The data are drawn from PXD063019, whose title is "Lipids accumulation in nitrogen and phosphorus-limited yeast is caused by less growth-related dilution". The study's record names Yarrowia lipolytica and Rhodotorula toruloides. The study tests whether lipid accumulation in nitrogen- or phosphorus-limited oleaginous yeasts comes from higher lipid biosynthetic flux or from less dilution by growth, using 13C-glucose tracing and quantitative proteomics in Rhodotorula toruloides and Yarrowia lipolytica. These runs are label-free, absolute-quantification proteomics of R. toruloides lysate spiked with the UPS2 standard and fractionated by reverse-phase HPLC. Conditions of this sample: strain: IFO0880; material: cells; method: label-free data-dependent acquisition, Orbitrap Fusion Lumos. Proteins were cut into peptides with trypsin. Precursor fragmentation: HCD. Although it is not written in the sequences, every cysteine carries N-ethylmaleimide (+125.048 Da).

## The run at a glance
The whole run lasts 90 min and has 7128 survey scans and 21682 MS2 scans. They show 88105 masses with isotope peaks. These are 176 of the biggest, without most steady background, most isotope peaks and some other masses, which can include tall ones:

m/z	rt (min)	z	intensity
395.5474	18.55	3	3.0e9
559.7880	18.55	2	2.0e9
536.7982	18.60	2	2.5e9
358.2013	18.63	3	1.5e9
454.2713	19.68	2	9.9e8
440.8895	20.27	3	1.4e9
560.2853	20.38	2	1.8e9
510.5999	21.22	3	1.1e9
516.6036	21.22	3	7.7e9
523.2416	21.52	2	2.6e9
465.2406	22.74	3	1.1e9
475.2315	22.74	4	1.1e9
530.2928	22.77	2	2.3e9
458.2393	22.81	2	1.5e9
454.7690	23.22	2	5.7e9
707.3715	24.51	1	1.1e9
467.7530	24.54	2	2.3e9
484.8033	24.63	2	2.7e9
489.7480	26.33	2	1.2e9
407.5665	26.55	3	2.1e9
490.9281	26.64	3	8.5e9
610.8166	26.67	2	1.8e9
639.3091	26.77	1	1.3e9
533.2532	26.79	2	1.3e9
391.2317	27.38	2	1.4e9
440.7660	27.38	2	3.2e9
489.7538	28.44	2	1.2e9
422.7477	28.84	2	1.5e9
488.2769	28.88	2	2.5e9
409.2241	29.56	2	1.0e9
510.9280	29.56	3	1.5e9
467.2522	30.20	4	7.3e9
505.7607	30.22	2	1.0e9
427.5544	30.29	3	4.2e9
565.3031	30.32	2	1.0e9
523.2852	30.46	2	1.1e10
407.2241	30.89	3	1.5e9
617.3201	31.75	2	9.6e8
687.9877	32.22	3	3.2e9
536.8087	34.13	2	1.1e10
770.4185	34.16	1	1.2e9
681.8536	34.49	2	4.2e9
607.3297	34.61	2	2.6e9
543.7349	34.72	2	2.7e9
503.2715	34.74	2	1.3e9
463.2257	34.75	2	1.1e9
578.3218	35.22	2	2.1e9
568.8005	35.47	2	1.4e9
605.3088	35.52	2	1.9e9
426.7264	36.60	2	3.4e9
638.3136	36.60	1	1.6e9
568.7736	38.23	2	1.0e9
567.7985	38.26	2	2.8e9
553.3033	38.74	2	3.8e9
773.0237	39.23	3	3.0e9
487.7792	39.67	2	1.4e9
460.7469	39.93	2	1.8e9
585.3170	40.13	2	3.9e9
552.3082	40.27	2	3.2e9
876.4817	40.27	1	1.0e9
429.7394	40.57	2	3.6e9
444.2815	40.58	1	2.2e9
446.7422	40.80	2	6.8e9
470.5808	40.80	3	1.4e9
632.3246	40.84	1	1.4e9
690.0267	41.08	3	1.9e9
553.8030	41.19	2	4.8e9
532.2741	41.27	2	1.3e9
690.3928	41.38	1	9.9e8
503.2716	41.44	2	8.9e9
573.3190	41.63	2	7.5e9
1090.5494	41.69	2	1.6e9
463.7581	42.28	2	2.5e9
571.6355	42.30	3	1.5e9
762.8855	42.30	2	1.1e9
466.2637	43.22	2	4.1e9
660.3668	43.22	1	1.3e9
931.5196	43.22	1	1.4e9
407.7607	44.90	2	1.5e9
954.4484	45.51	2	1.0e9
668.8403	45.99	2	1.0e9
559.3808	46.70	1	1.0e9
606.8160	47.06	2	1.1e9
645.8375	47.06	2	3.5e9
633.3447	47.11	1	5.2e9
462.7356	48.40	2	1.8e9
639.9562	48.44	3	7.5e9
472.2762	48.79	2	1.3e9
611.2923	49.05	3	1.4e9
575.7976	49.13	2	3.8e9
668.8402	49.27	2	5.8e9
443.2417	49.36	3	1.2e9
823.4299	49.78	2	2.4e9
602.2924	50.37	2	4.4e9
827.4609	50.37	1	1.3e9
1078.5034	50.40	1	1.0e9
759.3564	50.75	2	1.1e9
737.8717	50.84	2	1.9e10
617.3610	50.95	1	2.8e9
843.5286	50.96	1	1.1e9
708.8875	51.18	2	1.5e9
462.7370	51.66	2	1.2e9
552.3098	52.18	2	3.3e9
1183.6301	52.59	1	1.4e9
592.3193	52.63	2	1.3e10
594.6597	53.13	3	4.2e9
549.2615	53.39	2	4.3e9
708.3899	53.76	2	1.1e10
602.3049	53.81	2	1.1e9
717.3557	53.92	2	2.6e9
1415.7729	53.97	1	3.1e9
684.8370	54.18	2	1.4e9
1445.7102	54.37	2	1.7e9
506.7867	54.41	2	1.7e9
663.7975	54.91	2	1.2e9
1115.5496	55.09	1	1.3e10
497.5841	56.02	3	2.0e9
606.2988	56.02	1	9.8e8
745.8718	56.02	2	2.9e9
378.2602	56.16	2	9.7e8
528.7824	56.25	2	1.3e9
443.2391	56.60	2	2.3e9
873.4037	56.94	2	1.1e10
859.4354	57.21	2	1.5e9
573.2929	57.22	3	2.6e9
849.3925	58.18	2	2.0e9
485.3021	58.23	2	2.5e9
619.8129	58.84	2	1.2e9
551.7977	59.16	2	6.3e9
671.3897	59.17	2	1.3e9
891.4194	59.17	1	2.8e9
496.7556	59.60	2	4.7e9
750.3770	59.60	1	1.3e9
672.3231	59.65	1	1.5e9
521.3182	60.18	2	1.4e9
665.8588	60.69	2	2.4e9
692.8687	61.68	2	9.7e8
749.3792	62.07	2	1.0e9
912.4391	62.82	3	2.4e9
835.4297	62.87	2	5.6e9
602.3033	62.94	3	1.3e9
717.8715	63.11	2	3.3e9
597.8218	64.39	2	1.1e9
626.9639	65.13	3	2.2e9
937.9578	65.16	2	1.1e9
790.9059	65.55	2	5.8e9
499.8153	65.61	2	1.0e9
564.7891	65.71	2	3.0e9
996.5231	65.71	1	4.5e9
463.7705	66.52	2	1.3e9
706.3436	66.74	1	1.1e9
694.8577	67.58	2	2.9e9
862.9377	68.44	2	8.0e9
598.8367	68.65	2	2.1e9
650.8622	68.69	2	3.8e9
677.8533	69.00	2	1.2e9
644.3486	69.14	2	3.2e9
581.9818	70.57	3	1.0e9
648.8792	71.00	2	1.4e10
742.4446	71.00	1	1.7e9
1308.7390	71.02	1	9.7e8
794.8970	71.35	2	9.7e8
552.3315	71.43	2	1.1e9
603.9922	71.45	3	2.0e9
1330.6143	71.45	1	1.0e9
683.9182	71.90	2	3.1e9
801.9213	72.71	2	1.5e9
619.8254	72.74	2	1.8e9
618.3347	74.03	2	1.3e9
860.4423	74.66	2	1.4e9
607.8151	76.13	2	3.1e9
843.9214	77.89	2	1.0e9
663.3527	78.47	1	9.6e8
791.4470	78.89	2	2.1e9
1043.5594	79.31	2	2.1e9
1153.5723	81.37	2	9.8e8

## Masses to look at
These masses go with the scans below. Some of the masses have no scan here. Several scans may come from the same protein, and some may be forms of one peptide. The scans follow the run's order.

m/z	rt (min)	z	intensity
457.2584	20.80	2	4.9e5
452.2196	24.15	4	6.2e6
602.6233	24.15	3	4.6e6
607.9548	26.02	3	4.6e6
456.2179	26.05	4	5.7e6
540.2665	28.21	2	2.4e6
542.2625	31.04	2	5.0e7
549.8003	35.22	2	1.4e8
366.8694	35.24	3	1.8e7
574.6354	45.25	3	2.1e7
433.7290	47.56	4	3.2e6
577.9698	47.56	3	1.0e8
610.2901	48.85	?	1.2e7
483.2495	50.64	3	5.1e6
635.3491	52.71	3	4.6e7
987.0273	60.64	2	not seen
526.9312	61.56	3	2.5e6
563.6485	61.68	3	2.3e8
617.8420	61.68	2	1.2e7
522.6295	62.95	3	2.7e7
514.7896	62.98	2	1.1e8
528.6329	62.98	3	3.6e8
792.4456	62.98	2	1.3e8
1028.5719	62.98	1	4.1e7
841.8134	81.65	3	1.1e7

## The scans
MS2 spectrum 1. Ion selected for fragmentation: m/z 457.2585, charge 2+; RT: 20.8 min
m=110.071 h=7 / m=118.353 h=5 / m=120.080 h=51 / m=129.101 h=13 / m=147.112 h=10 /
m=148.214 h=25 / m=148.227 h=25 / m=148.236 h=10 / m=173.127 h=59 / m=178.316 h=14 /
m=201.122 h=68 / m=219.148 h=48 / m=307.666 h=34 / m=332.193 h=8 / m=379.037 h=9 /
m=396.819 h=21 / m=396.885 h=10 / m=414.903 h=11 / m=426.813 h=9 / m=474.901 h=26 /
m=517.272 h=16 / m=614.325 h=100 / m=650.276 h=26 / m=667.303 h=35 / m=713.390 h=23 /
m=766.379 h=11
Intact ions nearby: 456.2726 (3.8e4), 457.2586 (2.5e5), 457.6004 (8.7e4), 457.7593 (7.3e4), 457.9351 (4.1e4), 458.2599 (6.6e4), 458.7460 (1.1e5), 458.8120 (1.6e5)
Top hit: TVVPGAGGQK (99%)
Fragment matches:
129.101	y1-H2O
147.112	y1
173.127	a2
201.122	b2
307.666	y7^2+
332.193	y3
517.272	y6
614.325	y7
713.390	y8

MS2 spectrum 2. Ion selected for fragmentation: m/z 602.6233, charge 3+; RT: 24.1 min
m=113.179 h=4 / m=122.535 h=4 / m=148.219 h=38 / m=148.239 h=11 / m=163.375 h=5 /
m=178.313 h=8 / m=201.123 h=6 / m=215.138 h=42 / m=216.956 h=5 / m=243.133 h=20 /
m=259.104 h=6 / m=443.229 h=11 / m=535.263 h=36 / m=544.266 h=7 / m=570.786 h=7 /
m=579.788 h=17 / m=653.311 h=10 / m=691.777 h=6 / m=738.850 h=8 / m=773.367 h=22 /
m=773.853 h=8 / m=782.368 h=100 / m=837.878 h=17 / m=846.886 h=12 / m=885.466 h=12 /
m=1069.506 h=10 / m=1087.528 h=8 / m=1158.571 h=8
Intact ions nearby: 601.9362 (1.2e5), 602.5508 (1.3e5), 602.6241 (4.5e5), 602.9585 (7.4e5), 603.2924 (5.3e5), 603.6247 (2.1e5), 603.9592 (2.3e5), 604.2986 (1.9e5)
Top hit: LESGNFAW[Oxidation]GSEHATRK (40%)
Fragment matches:
215.138	a2
243.133	b2
259.104	int. SGN
443.229	y8^2+
535.263	y9-H2O^2+
544.266	y9^2+
570.786	y10-H2O^2+
579.788	y10^2+
653.311	y11^2+
738.850	y13^2+
773.367	y14-H2O^2+
773.853	y14-NH3^2+
782.368	y14^2+
837.878	y15-H2O^2+
846.886	y15^2+
885.466	y8
1069.506	y9-H2O
1087.528	y9
1158.571	y10

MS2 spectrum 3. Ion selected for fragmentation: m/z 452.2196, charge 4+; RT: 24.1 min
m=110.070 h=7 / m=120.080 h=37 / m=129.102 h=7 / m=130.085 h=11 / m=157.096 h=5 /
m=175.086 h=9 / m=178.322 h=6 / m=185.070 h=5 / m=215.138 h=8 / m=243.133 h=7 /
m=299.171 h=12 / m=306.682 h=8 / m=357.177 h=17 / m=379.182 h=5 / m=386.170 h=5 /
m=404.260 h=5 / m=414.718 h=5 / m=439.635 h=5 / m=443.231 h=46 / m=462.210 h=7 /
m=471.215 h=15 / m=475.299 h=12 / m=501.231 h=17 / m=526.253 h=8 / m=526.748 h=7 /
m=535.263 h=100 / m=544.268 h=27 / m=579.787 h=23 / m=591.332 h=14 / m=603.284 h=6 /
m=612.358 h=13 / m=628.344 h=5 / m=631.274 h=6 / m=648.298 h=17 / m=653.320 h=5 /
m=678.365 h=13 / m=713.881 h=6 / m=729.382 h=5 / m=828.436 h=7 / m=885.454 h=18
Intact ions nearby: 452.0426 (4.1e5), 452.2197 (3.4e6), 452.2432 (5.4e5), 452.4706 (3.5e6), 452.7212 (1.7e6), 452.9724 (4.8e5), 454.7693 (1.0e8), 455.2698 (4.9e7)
Top hit: LESGNFAW[Oxidation]GSEHATRK (90%)
Fragment matches:
110.070	H immonium
120.080	F immonium
129.102	y1-H2O
130.085	y1-NH3
215.138	a2
243.133	b2
306.682	y5^2+
404.260	y3
414.718	y7^2+
443.231	y8^2+
475.299	y4
501.231	b5
535.263	y9-H2O^2+
544.268	y9^2+
579.787	y10^2+
612.358	y5
631.274	b6-NH3
648.298	b6
653.320	y11^2+
828.436	y7
885.454	y8

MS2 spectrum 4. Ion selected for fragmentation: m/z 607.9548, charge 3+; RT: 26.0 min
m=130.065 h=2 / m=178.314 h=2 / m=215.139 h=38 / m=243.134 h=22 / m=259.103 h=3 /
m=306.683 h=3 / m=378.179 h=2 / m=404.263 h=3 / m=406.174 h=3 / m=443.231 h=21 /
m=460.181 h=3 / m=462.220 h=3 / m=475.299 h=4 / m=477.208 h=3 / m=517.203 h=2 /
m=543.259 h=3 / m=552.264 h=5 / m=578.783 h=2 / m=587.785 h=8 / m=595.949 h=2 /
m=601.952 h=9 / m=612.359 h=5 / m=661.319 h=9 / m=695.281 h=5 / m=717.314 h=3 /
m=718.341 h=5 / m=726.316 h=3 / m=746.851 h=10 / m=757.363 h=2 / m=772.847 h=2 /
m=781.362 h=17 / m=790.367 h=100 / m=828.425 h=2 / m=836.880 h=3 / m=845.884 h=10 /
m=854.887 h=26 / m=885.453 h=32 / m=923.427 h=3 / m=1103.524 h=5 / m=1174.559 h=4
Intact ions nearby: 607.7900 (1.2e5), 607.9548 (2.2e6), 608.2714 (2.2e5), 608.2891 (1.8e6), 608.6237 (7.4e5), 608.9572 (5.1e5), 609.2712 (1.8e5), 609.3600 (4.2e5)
Against scan 3, this peptide measures about 15.99 Da heavier. Recurring here: that scan's b2, y3, y4, y5, y5^2+, y7, y8 and y8^2+. Moved by the same mass, divided by the ion's charge: that scan's y9^2+ to 552.264, y10^2+ to 587.785, y11^2+ to 661.319.
Top hit: LESGNFAW[Dioxidation]GSEHATRK (90%)
Fragment matches:
215.139	a2
243.134	b2
259.103	int. SGN
306.683	y5^2+
404.263	y3
406.174	int. SGNF
443.231	y8^2+
475.299	y4
543.259	y9-H2O^2+
552.264	y9^2+
578.783	y10-H2O^2+
587.785	y10^2+
601.952	parent-H2O^3+
612.359	y5
661.319	y11^2+
718.341	y12^2+
746.851	y13^2+
781.362	y14-H2O^2+
790.367	y14^2+
828.425	y7
845.884	y15-H2O^2+
854.887	y15^2+
885.453	y8
1103.524	y9
1174.559	y10

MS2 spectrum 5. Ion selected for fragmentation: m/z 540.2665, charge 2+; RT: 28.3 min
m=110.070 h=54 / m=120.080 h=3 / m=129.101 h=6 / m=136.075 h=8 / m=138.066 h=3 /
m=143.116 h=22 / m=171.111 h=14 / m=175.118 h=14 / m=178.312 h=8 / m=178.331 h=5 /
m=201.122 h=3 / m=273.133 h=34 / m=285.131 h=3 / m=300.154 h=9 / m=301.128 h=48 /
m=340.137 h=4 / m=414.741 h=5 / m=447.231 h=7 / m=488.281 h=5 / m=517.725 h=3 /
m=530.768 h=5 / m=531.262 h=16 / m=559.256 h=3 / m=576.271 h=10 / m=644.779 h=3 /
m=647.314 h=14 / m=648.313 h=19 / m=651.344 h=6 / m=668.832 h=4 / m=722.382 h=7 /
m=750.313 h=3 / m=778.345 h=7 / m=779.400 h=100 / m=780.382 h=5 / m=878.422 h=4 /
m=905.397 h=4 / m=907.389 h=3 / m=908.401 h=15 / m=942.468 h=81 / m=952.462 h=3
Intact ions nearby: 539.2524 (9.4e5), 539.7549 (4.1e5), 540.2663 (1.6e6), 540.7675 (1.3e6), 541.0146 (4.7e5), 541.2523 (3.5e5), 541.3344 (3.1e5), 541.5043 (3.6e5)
Top hit: HYGAYALER (99%)
Fragment matches:
110.070	H immonium
136.075	Y immonium
175.118	y1
273.133	a2
301.128	b2
340.137	b3-H2O
488.281	y4
531.262	parent-H2O^2+
651.344	y5
722.382	y6
779.400	y7
942.468	y8

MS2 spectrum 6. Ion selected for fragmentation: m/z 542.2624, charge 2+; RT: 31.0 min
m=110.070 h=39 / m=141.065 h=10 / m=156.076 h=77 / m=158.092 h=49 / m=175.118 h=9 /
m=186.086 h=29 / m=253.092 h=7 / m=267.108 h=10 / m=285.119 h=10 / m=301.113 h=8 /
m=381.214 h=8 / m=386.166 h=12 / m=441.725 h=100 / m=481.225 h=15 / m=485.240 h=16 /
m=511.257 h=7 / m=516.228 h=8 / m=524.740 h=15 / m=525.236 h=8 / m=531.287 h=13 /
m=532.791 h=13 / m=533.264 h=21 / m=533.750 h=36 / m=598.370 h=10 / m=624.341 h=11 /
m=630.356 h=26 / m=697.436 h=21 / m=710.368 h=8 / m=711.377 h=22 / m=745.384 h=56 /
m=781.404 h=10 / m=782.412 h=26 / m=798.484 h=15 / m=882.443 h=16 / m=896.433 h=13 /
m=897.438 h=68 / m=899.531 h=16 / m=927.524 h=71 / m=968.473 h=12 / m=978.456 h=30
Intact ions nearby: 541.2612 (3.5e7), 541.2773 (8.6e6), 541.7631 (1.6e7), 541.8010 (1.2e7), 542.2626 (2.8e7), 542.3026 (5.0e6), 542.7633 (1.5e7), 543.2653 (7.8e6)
Top hit: no peptide assigned
Seems to contain ions of: NADASLEAYK (2+), giving b2 186.086, b3 301.113, y3 381.214, y6 710.368, y7 781.404, y8 896.433

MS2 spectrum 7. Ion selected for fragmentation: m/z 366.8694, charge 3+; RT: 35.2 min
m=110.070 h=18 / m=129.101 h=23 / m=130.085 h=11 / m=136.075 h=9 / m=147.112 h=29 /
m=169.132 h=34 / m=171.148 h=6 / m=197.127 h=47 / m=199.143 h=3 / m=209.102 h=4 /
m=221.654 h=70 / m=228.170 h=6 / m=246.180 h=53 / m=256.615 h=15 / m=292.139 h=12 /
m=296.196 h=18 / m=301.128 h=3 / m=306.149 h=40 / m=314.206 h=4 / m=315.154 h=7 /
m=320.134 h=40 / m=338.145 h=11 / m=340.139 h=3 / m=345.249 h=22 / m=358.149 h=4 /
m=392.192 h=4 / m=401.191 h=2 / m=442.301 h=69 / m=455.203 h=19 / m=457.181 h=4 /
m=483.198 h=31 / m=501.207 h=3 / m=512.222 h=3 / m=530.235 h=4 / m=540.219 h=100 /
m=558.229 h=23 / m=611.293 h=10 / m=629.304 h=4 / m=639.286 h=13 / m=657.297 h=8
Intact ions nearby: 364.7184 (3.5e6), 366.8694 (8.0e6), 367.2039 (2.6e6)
Top hit: EAHYGVPVVK (99%)
Fragment matches:
110.070	H immonium
129.101	y1-H2O
130.085	y1-NH3
136.075	Y immonium
147.112	y1
169.132	int. VP-CO
171.148	int. VV-CO
197.127	int. VP
199.143	int. VV
209.102	int. AH
221.654	y4^2+
228.170	y2-H2O
246.180	y2
296.196	int. VPV
301.128	int. HY
320.134	b3-H2O
338.145	b3
345.249	y3
358.149	int. HYG
442.301	y4
483.198	b4-H2O
501.207	b4
530.235	a5
540.219	b5-H2O
558.229	b5
629.304	a6
639.286	b6-H2O
657.297	b6

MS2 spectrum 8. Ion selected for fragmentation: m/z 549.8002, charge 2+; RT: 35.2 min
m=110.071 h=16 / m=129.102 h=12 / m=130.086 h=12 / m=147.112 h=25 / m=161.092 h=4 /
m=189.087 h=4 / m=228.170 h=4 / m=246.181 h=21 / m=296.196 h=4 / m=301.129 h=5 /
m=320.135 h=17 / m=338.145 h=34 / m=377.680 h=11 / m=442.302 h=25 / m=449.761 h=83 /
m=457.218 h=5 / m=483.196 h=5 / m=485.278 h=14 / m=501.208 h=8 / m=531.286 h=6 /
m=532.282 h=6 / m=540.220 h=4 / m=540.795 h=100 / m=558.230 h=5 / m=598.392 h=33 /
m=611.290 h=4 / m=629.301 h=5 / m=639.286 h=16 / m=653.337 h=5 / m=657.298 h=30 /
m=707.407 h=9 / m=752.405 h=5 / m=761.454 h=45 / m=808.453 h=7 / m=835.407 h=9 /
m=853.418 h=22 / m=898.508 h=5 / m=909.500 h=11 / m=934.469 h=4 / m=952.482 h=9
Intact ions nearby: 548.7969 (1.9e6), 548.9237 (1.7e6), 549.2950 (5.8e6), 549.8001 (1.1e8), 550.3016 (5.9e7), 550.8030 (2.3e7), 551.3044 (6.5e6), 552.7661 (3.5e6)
Same neutral mass as scan 7, in a different charge state and at about the same time. The peaks in common include scan 7's b3, b4, b5, b6, y1, y2 and y4.
Top hit: EAHYGVPVVK (99%)
Fragment matches:
110.071	H immonium
129.102	y1-H2O
130.086	y1-NH3
147.112	y1
228.170	y2-H2O
246.181	y2
296.196	int. VPV
301.129	int. HY
320.135	b3-H2O
338.145	b3
377.680	b7^2+
442.302	y4
449.761	y8^2+
457.218	int. HYGV
483.196	b4-H2O
485.278	y9^2+
501.208	b4
540.220	b5-H2O
540.795	parent-H2O^2+
558.230	b5
598.392	y6
629.301	a6
639.286	b6-H2O
657.298	b6
761.454	y7
835.407	b8-H2O
853.418	b8
898.508	y8
934.469	b9-H2O
952.482	b9

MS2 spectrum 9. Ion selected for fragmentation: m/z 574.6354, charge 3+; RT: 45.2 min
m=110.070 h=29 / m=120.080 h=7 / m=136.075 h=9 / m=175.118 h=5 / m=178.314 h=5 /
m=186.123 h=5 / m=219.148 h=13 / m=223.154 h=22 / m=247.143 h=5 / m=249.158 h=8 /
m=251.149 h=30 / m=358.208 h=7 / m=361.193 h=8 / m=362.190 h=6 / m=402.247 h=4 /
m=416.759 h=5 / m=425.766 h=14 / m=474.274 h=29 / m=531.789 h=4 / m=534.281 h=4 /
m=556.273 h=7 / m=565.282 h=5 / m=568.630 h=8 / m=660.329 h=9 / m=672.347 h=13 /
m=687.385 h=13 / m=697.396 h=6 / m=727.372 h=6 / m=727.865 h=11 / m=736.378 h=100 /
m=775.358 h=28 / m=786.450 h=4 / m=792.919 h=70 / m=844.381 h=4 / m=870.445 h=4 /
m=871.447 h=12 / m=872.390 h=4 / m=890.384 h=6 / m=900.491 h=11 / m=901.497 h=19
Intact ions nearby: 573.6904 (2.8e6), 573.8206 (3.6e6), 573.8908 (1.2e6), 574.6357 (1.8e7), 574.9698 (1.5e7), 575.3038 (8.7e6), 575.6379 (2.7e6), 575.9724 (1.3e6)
Top hit: HLQLAIRNDEELDR (90%)
Fragment matches:
110.070	H immonium
175.118	y1
223.154	a2
251.149	b2
361.193	b3-H2O
416.759	b7^2+
474.274	b4-H2O
568.630	parent-H2O^3+
660.329	b11^2+
672.347	y11^2+
727.372	y12-H2O^2+
727.865	y12-NH3^2+
736.378	y12^2+
792.919	y13^2+
890.384	y7

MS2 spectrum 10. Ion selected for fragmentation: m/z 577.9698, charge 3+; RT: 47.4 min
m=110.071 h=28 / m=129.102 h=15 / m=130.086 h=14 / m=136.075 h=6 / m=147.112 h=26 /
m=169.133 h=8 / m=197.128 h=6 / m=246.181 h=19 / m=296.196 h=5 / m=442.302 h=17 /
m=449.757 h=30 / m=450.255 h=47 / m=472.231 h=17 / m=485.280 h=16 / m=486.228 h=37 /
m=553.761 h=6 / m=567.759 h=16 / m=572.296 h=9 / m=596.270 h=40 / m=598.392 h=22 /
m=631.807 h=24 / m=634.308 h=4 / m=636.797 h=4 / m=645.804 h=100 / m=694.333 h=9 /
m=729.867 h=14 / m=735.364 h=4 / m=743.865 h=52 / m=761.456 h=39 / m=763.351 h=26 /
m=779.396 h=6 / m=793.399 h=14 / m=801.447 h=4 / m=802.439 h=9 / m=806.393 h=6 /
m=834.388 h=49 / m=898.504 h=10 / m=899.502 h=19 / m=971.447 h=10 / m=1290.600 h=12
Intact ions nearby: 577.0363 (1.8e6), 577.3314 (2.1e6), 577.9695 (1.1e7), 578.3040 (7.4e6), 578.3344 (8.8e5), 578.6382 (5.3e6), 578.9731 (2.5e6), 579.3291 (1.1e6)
Compared with scan 7, the neutral mass is about 633.30 Da heavier. The peaks in common include scan 7's y1, y2 and y4. Moved by the same mass: that scan's b3 to 971.447 (b7 here), b6 to 1290.600 (b10 here).
Top hit: RQWYEAHYGVPVVK (99%)
Fragment matches:
110.071	H immonium
129.102	y1-H2O
130.086	y1-NH3
136.075	Y immonium
147.112	y1
169.133	int. VP-CO
197.128	int. VP
246.181	y2
296.196	int. VPV
442.302	y4
449.757	y8^2+
485.280	y9^2+
486.228	b7^2+
567.759	b8^2+
572.296	parent-NH3^3+
596.270	b9^2+
598.392	y6
634.308	b4
636.797	b10-H2O^2+
645.804	b10^2+
694.333	b11^2+
743.865	b12^2+
761.456	y7
763.351	b5
779.396	y13-H2O^2+
793.399	b13^2+
806.393	a6
834.388	b6
971.447	b7
1290.600	b10

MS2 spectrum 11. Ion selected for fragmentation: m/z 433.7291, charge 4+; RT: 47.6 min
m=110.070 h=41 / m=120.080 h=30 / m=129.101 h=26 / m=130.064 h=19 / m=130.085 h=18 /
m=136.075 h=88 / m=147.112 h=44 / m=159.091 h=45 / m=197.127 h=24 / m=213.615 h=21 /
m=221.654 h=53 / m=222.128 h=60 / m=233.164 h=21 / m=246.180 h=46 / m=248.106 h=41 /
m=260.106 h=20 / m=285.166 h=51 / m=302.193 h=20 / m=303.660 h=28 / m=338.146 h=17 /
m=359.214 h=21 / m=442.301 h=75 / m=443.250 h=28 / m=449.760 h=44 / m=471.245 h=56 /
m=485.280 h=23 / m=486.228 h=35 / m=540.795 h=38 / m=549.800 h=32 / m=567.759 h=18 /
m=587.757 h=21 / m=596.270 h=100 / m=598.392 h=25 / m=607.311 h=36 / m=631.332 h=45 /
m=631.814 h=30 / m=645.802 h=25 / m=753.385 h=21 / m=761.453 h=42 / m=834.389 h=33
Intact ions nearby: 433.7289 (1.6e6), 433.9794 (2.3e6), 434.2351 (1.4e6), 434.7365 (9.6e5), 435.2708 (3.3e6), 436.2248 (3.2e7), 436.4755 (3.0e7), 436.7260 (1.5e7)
Same neutral mass as scan 10, in a different charge state and at about the same time. Shared peaks include scan 10's b10^2+, y1, y2, y4, y6, y7, y8^2+ and y9^2+.
Top hit: RQWYEAHYGVPVVK (99%)
Fragment matches:
110.070	H immonium
129.101	y1-H2O
130.085	y1-NH3
136.075	Y immonium
147.112	y1
159.091	W immonium
197.127	int. VP
221.654	y4^2+
246.180	y2
285.166	b2
338.146	int. EAH
442.301	y4
443.250	a3
449.760	y8^2+
471.245	b3
485.280	y9^2+
486.228	b7^2+
540.795	y10-H2O^2+
549.800	y10^2+
567.759	b8^2+
587.757	b9-NH3^2+
596.270	b9^2+
598.392	y6
631.332	y11^2+
645.802	b10^2+
761.453	y7
834.389	b6

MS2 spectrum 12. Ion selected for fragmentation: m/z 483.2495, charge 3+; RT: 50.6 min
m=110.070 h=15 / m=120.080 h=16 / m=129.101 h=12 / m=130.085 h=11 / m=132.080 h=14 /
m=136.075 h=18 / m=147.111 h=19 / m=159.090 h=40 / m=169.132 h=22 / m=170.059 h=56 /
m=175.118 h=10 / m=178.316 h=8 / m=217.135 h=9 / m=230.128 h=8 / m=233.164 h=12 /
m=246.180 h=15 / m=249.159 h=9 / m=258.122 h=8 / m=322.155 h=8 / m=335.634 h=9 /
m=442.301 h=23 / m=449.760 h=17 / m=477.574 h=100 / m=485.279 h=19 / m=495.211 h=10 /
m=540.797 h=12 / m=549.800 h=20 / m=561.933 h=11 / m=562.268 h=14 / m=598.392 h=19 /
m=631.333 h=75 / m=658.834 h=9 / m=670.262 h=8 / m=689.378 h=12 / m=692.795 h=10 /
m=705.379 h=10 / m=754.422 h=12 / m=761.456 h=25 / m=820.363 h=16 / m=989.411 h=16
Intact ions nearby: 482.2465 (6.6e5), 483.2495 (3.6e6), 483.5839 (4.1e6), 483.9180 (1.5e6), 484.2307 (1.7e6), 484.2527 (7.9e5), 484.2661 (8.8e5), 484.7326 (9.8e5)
Relative to scan 11, the neutral mass is about 284.16 Da lighter. The peaks in common include that scan's y2, y4, y6, y7, y8^2+, y9^2+, y10^2+ and y11^2+.
Top hit: WYEAHYGVPVVK (99%)
Fragment matches:
110.070	H immonium
129.101	y1-H2O
130.085	y1-NH3
136.075	Y immonium
147.111	y1
159.090	W immonium
246.180	y2
322.155	a2
442.301	y4
449.760	y8^2+
477.574	parent-NH3^3+
485.279	y9^2+
540.797	y10-H2O^2+
549.800	y10^2+
598.392	y6
631.333	y11^2+
761.456	y7

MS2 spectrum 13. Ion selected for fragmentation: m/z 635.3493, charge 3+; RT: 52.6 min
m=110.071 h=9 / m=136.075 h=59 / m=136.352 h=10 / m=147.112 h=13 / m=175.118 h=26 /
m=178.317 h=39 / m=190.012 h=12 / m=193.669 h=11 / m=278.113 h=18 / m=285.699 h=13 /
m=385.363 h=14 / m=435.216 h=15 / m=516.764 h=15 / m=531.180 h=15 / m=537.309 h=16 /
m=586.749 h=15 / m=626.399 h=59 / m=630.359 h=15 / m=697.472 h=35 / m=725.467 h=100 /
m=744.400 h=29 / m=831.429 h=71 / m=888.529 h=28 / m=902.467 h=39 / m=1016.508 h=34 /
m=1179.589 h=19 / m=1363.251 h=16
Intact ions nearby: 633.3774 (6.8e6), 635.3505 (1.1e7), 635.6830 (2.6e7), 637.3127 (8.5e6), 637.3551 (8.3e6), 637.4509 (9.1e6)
Top hit: TRIVGVVYNASNNELVR (99%)
Fragment matches:
136.075	Y immonium
175.118	y1
278.113	int. YN
537.309	b10^2+
626.399	b6
630.359	y5
697.472	a7
725.467	b7
744.400	y6
831.429	y7
888.529	b8
902.467	y8
1016.508	y9
1179.589	y10

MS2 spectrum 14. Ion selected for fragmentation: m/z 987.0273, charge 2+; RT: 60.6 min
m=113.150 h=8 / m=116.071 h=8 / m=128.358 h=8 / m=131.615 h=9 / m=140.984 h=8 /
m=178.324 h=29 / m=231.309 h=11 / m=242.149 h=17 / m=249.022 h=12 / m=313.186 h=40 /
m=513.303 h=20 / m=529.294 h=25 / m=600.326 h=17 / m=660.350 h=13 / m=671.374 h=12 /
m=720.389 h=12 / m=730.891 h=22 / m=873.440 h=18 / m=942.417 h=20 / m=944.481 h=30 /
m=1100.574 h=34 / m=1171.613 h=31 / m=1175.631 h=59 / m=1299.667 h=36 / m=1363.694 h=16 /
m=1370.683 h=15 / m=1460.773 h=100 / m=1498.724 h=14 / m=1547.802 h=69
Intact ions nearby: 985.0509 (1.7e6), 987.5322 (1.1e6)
Top hit: AAVAISPSTPSSAISTSLGQK (90%)
Fragment matches:
242.149	b3
313.186	b4
513.303	b6
720.389	y7
730.891	y15^2+
1175.631	y12
1363.694	y14
1460.773	y15
1547.802	y16

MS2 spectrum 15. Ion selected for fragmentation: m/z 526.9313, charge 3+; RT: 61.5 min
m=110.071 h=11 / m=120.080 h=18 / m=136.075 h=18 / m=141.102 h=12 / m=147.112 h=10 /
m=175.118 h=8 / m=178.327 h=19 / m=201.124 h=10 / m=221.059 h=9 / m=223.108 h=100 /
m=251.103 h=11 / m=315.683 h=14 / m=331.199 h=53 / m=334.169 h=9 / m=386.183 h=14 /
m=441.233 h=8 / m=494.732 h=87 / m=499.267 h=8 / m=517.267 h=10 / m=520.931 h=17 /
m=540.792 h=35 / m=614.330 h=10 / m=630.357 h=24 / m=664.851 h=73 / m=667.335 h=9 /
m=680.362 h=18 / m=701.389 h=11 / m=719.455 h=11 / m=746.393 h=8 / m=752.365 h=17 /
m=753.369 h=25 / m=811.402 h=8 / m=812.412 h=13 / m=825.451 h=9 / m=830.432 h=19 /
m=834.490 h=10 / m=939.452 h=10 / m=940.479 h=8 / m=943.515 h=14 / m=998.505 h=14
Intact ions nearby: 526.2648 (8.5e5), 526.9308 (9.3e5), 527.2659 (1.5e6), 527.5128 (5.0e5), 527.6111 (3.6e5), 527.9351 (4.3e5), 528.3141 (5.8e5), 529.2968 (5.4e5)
Top hit: SYTFHIEALADPSK (99%)
Fragment matches:
110.071	H immonium
120.080	F immonium
136.075	Y immonium
147.112	y1
223.108	a2
251.103	b2
315.683	y6^2+
331.199	y3
386.183	int. TFH
499.267	int. TFHI
517.267	y5
520.931	parent-H2O^3+
540.792	y10^2+
614.330	y11^2+
630.357	y6
664.851	y12^2+
701.389	y7
746.393	y13^2+
812.412	y8-H2O
830.432	y8
943.515	y9

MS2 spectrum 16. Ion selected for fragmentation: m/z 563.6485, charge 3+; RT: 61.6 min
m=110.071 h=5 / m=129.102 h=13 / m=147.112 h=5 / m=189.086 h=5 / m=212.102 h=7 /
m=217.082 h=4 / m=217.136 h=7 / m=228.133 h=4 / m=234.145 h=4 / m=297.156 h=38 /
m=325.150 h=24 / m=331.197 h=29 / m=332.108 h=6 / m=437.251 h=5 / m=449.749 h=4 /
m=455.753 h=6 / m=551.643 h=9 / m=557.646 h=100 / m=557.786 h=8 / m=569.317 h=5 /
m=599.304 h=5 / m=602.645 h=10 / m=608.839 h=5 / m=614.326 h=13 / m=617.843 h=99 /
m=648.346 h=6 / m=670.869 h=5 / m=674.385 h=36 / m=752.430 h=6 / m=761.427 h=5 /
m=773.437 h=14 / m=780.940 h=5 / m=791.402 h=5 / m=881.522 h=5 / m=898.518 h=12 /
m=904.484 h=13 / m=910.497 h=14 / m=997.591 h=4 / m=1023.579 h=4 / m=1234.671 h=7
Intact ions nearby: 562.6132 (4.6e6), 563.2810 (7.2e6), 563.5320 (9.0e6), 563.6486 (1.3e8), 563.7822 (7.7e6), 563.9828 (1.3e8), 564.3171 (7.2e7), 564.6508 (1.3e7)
Top hit: QGGVLPNIHSELLPSK (99%)
Fragment matches:
110.071	H immonium
129.102	y1-H2O
147.112	y1
189.086	int. SE-CO
212.102	int. PN
217.082	int. SE
228.133	int. NI
234.145	y2
325.150	b4-NH3
331.197	y3
437.251	b5-H2O
449.749	b9-H2O^2+
455.753	y8^2+
557.646	parent-H2O^3+
557.786	b11-H2O^2+
569.317	y10^2+
608.839	y11-H2O^2+
614.326	b12-H2O^2+
617.843	y11^2+
648.346	b7-H2O
670.869	b13-H2O^2+
674.385	y12^2+
752.430	y14^2+
761.427	b8-H2O
773.437	y7
780.940	y15^2+
910.497	y8
1023.579	y9
1234.671	y11

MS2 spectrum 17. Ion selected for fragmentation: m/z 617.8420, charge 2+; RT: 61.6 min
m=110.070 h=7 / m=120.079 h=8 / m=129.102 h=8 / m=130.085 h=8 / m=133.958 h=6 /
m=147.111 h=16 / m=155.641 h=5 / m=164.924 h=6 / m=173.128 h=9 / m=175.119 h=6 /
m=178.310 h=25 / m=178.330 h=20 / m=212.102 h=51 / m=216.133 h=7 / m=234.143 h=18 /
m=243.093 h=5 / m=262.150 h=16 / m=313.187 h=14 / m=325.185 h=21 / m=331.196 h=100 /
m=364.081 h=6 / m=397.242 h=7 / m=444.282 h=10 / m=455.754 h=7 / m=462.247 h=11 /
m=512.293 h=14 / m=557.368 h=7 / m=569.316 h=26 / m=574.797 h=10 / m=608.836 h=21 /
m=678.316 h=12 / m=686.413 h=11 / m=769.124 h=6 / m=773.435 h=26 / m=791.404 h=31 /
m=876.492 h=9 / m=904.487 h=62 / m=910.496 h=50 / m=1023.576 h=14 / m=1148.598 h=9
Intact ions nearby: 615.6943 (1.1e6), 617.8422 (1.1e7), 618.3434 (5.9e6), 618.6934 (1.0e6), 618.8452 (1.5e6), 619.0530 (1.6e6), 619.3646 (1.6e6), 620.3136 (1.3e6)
Relative to scan 16, the neutral mass is about 454.25 Da lighter. The two peak together, so the shorter may have broken off the longer in the ion source. Recurring here: that scan's y1, y2, y3, y7, y8, y8^2+, y9 and y10^2+.
Top hit: PNIHSELLPSK (99%)
Fragment matches:
110.070	H immonium
129.102	y1-H2O
130.085	y1-NH3
147.111	y1
212.102	b2
216.133	y2-H2O
234.143	y2
313.187	y3-H2O
325.185	b3
331.196	y3
444.282	y4
455.754	y8^2+
462.247	b4
512.293	y9^2+
557.368	y5
569.316	y10^2+
608.836	parent-H2O^2+
678.316	b6
686.413	y6
773.435	y7
791.404	b7
876.492	a8
904.487	b8
910.496	y8
1023.576	y9

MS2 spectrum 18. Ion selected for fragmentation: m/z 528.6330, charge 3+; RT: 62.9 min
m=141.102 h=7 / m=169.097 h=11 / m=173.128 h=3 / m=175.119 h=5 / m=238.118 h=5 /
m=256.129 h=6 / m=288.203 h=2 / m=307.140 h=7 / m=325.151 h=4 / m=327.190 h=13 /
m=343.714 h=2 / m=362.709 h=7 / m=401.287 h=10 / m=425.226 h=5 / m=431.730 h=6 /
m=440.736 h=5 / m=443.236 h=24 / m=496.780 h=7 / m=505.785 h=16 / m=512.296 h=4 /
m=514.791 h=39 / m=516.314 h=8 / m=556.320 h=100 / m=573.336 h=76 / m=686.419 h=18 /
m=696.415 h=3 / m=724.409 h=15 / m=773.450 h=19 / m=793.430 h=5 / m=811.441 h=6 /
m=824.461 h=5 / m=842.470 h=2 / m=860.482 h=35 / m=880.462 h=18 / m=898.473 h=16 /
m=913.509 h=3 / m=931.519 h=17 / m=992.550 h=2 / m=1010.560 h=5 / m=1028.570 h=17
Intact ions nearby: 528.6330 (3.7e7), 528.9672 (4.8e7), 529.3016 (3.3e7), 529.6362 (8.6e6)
Top hit: RGAGTIPASSLGDILR (99%)
Fragment matches:
141.102	int. PA-CO
169.097	int. PA
175.119	y1
238.118	int. PAS-H2O
256.129	int. PAS
288.203	y2
327.190	b7^2+
343.714	y6^2+
362.709	b8^2+
401.287	y3
425.226	b5-H2O
440.736	b10-H2O^2+
443.236	b5
505.785	y10-H2O^2+
514.791	y10^2+
516.314	y4
556.320	b6
573.336	y5
686.419	y6
696.415	a8
724.409	b8
773.450	y7
793.430	b9-H2O
811.441	b9
842.470	y8-H2O
860.482	y8
880.462	b10-H2O
898.473	b10
913.509	y9-H2O
931.519	y9
1010.560	y10-H2O
1028.570	y10

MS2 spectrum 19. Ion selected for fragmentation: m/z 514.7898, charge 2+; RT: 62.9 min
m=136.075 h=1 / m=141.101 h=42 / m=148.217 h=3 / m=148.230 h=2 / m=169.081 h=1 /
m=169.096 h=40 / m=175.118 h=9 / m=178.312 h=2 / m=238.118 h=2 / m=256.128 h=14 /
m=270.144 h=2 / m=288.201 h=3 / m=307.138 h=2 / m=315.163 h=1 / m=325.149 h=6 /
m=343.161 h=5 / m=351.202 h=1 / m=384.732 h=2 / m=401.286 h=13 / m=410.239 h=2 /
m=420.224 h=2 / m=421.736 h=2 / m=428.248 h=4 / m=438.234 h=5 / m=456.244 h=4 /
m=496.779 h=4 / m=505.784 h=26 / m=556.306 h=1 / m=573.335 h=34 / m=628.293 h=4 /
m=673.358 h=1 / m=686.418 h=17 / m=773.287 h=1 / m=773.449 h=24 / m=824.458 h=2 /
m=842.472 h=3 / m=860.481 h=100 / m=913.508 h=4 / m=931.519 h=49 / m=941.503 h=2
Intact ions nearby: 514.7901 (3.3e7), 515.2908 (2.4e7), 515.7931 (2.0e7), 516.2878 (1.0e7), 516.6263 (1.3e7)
Against scan 18, the neutral mass is about 555.31 Da lighter. The two peak together, so the shorter may have broken off the longer in the ion source. The peaks in common include that scan's y1, y2, y3, y5, y6, y7, y8 and y9. Shifted by that mass: that scan's b8 to 169.096 (b2 here), b9 to 256.128 (b3 here), b10 to 343.161 (b4 here).
Top hit: PASSLGDILR (99%)
Fragment matches:
141.101	a2
169.096	b2
175.118	y1
238.118	b3-H2O
256.128	b3
288.201	y2
315.163	a4
325.149	b4-H2O
343.161	b4
401.286	y3
421.736	y8-H2O^2+
428.248	a5
438.234	b5-H2O
456.244	b5
505.784	parent-H2O^2+
556.306	y5-NH3
573.335	y5
628.293	b7
686.418	y6
773.449	y7
842.472	y8-H2O
860.481	y8
913.508	y9-H2O
931.519	y9

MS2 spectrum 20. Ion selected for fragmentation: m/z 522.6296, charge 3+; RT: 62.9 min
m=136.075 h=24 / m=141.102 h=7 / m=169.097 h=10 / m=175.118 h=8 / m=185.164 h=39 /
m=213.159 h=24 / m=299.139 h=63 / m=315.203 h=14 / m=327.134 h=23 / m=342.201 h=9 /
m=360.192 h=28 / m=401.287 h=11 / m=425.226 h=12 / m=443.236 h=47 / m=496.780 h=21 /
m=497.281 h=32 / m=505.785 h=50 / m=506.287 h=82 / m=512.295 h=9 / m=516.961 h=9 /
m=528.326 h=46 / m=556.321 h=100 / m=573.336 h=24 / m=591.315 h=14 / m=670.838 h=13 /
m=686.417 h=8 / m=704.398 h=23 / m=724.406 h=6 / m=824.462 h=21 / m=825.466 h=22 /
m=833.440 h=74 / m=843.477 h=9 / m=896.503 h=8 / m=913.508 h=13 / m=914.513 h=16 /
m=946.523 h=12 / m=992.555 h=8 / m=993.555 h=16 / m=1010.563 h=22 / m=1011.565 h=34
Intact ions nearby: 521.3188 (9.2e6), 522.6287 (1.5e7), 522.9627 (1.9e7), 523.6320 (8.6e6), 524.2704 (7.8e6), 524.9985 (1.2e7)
Top hit: RGAGTIPAS[Dehydrated]SLGDILR (50%); alternatively RGAGTIPASS[Dehydrated]LGDILR (40%)
The fragments leave the site open.
Fragment matches, taking the likeliest candidate:
141.102	int. PA-CO
169.097	int. PA
175.118	y1
342.201	int. DIL
401.287	y3
425.226	b5-H2O
443.236	b5
496.780	y10-H2O^2+
497.281	b11^2+
505.785	y10^2+
516.961	parent-NH3^3+
528.326	a6
556.321	b6
573.336	y5
686.417	y6
724.406	b8
824.462	y8-H2O
825.466	y8-H2O iso1
913.508	y9
992.555	y10-H2O
993.555	b11
1010.563	y10

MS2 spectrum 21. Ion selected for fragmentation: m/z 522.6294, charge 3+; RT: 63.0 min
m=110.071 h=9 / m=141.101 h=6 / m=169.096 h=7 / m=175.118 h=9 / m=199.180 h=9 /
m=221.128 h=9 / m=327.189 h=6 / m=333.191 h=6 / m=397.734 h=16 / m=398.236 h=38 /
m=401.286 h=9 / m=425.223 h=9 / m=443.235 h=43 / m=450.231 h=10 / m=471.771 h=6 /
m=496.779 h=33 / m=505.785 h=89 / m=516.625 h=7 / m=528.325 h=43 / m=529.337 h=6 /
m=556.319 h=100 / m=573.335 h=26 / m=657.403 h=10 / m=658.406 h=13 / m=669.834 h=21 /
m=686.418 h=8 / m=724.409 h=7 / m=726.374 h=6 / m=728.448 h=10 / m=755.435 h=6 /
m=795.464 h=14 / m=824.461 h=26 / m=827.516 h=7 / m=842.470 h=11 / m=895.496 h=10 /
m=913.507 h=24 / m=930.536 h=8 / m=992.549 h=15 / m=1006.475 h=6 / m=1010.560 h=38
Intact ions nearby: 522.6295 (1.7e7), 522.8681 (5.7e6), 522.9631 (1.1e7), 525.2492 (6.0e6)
Compared with scan 18, the neutral mass is about 18.01 Da lighter. Shared peaks include scan 18's b5, b6, b7^2+, b8, y1, y3, y5 and y6. Moved by the same mass, divided by the ion's charge: that scan's y7 to 755.435, y8 to 842.470, y9 to 913.507, y10 to 1010.560, y10^2+ to 505.785.
Top hit: RGAGTIPASS[Dehydrated]LGDILR (75%); alternatively RGAGTIPAS[Dehydrated]SLGDILR (15%)
The fragments leave the site open.
Fragment matches, taking the likeliest candidate:
141.101	int. PA-CO
169.096	int. PA
175.118	y1
327.189	b7^2+
401.286	y3
425.223	b5-H2O
443.235	b5
496.779	y10-H2O^2+
505.785	y10^2+
516.625	parent-H2O^3+
528.325	a6
556.319	b6
573.335	y5
686.418	y6
724.409	b8
755.435	y7
824.461	y8-H2O
842.470	y8
895.496	y9-H2O
913.507	y9
992.549	y10-H2O
1010.560	y10

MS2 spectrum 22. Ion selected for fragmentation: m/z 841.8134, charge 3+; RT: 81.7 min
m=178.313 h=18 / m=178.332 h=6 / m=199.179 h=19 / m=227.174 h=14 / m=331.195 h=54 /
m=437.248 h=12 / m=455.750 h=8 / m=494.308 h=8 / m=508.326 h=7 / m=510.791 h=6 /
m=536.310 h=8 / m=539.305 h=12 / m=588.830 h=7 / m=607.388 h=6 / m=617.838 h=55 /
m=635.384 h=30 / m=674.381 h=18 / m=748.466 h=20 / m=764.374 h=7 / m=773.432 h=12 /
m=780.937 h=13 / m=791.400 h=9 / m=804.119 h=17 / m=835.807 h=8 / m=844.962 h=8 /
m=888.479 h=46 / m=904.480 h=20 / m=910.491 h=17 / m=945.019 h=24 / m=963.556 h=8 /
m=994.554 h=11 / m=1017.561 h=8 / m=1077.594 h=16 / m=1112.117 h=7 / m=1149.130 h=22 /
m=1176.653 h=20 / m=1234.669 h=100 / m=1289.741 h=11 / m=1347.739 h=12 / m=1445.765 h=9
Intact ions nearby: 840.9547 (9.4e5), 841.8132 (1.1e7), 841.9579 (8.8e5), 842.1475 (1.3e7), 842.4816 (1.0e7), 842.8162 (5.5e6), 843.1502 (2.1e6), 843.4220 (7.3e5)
Compared with scan 16, this peptide measures about 834.49 Da heavier. Recurring here: that scan's y3, y7, y8, y8^2+, y11, y11^2+, y12^2+ and y15^2+.
Top hit: LLGH[Oxidation]VVISQGGVLPNIHSELLPSK (75%)
Fragment matches:
199.179	a2
227.174	b2
331.195	y3
437.248	b4
455.750	y8^2+
510.791	b10^2+
536.310	b5
539.305	b11^2+
588.830	b12^2+
607.388	a6
617.838	y11^2+
635.384	b6
674.381	y12^2+
748.466	b7
773.432	y7
780.937	y15^2+
804.119	y23^3+
835.807	parent-H2O^3+
844.962	y16^2+
888.479	y17^2+
910.491	y8
945.019	y18^2+
963.556	b9
994.554	y19^2+
1077.594	b11
1149.130	y22^2+
1176.653	b12
1234.669	y11
1289.741	b13
1347.739	y12

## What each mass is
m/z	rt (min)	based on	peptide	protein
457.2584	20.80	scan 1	TVVPGAGGQK	Ribulose-phosphate 3-epimerase (A0A0K3CK46)
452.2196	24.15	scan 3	LESGNFAW[Oxidation]GSEHATRK	40S ribosomal protein S8 (A0A061BDN5)
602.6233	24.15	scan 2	LESGNFAW[Oxidation]GSEHATRK (only a guess)	40S ribosomal protein S8 (A0A061BDN5), if the peptide is right
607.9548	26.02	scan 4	LESGNFAW[Dioxidation]GSEHATRK	40S ribosomal protein S8 (A0A061BDN5)
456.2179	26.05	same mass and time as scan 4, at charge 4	LESGNFAW[Dioxidation]GSEHATRK	40S ribosomal protein S8 (A0A061BDN5)
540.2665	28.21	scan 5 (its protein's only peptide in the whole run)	HYGAYALER	Zeta toxin domain-containing protein (A0A0K3CE01) (rests on one peptide)
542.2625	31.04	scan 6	no label	-
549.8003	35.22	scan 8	EAHYGVPVVK	40S ribosomal protein S8 (A0A061BDN5)
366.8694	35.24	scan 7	EAHYGVPVVK	40S ribosomal protein S8 (A0A061BDN5)
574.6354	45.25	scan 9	HLQLAIRNDEELDR	Histone H2A (A0A061B9S1) (or a close relative)
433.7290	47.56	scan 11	RQWYEAHYGVPVVK	40S ribosomal protein S8 (A0A061BDN5)
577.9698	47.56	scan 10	RQWYEAHYGVPVVK	40S ribosomal protein S8 (A0A061BDN5)
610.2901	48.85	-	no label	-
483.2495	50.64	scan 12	WYEAHYGVPVVK	40S ribosomal protein S8 (A0A061BDN5)
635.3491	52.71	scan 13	TRIVGVVYNASNNELVR	40S ribosomal protein S8 (A0A061BDN5)
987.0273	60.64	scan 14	AAVAISPSTPSSAISTSLGQK	Ribulose-phosphate 3-epimerase (A0A0K3CK46)
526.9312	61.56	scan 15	SYTFHIEALADPSK	Ribulose-phosphate 3-epimerase (A0A0K3CK46)
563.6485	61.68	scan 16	QGGVLPNIHSELLPSK	Histone H2A (A0A061B9S1)
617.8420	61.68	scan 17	PNIHSELLPSK	Histone H2A (A0A061B9S1)
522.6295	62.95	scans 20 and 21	RGAGTIPASS[Dehydrated]LGDILR (site uncertain)	Myosin regulatory light chain cdc4 (A0A511KF24)
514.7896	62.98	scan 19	PASSLGDILR	Myosin regulatory light chain cdc4 (A0A511KF24)
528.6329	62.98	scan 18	RGAGTIPASSLGDILR	Myosin regulatory light chain cdc4 (A0A511KF24)
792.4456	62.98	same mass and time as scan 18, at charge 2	RGAGTIPASSLGDILR	Myosin regulatory light chain cdc4 (A0A511KF24)
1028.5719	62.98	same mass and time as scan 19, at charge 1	PASSLGDILR	Myosin regulatory light chain cdc4 (A0A511KF24)
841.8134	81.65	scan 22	LLGH[Oxidation]VVISQGGVLPNIHSELLPSK (uncertain)	Histone H2A (A0A061B9S1), if the peptide is right

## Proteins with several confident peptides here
- Scans 1, 14 and 15: 3 peptides of Ribulose-phosphate 3-epimerase (FGENESH: predicted gene_8.496, A0A0K3CK46). These scans cover residues 92-105, 120-140 and 148-157 of its 239 residues.
- Scans 3, 4, 7, 8, 10, 11, 12 and 13: 5 peptides of 40S ribosomal protein S8 (RHTO0S_10e04632g, A0A061BDN5). These scans cover residues 60-92 and 110-123 of its 212 residues. Scan 2 may belong here too.
- Scans 9, 16 and 17: 3 peptides of Histone H2A (RHTO0S_13e00122g, A0A061B9S1). These scans cover residues 87-100 and 109-124 of its 137 residues. 1 of the peptides could also come from a close relative. Scan 22 may belong here too.
- Scans 18, 19, 20 and 21: 2 peptides of Myosin regulatory light chain cdc4 (Rt10032_c06g2995, A0A511KF24). These scans cover residues 30-45 of its 373 residues.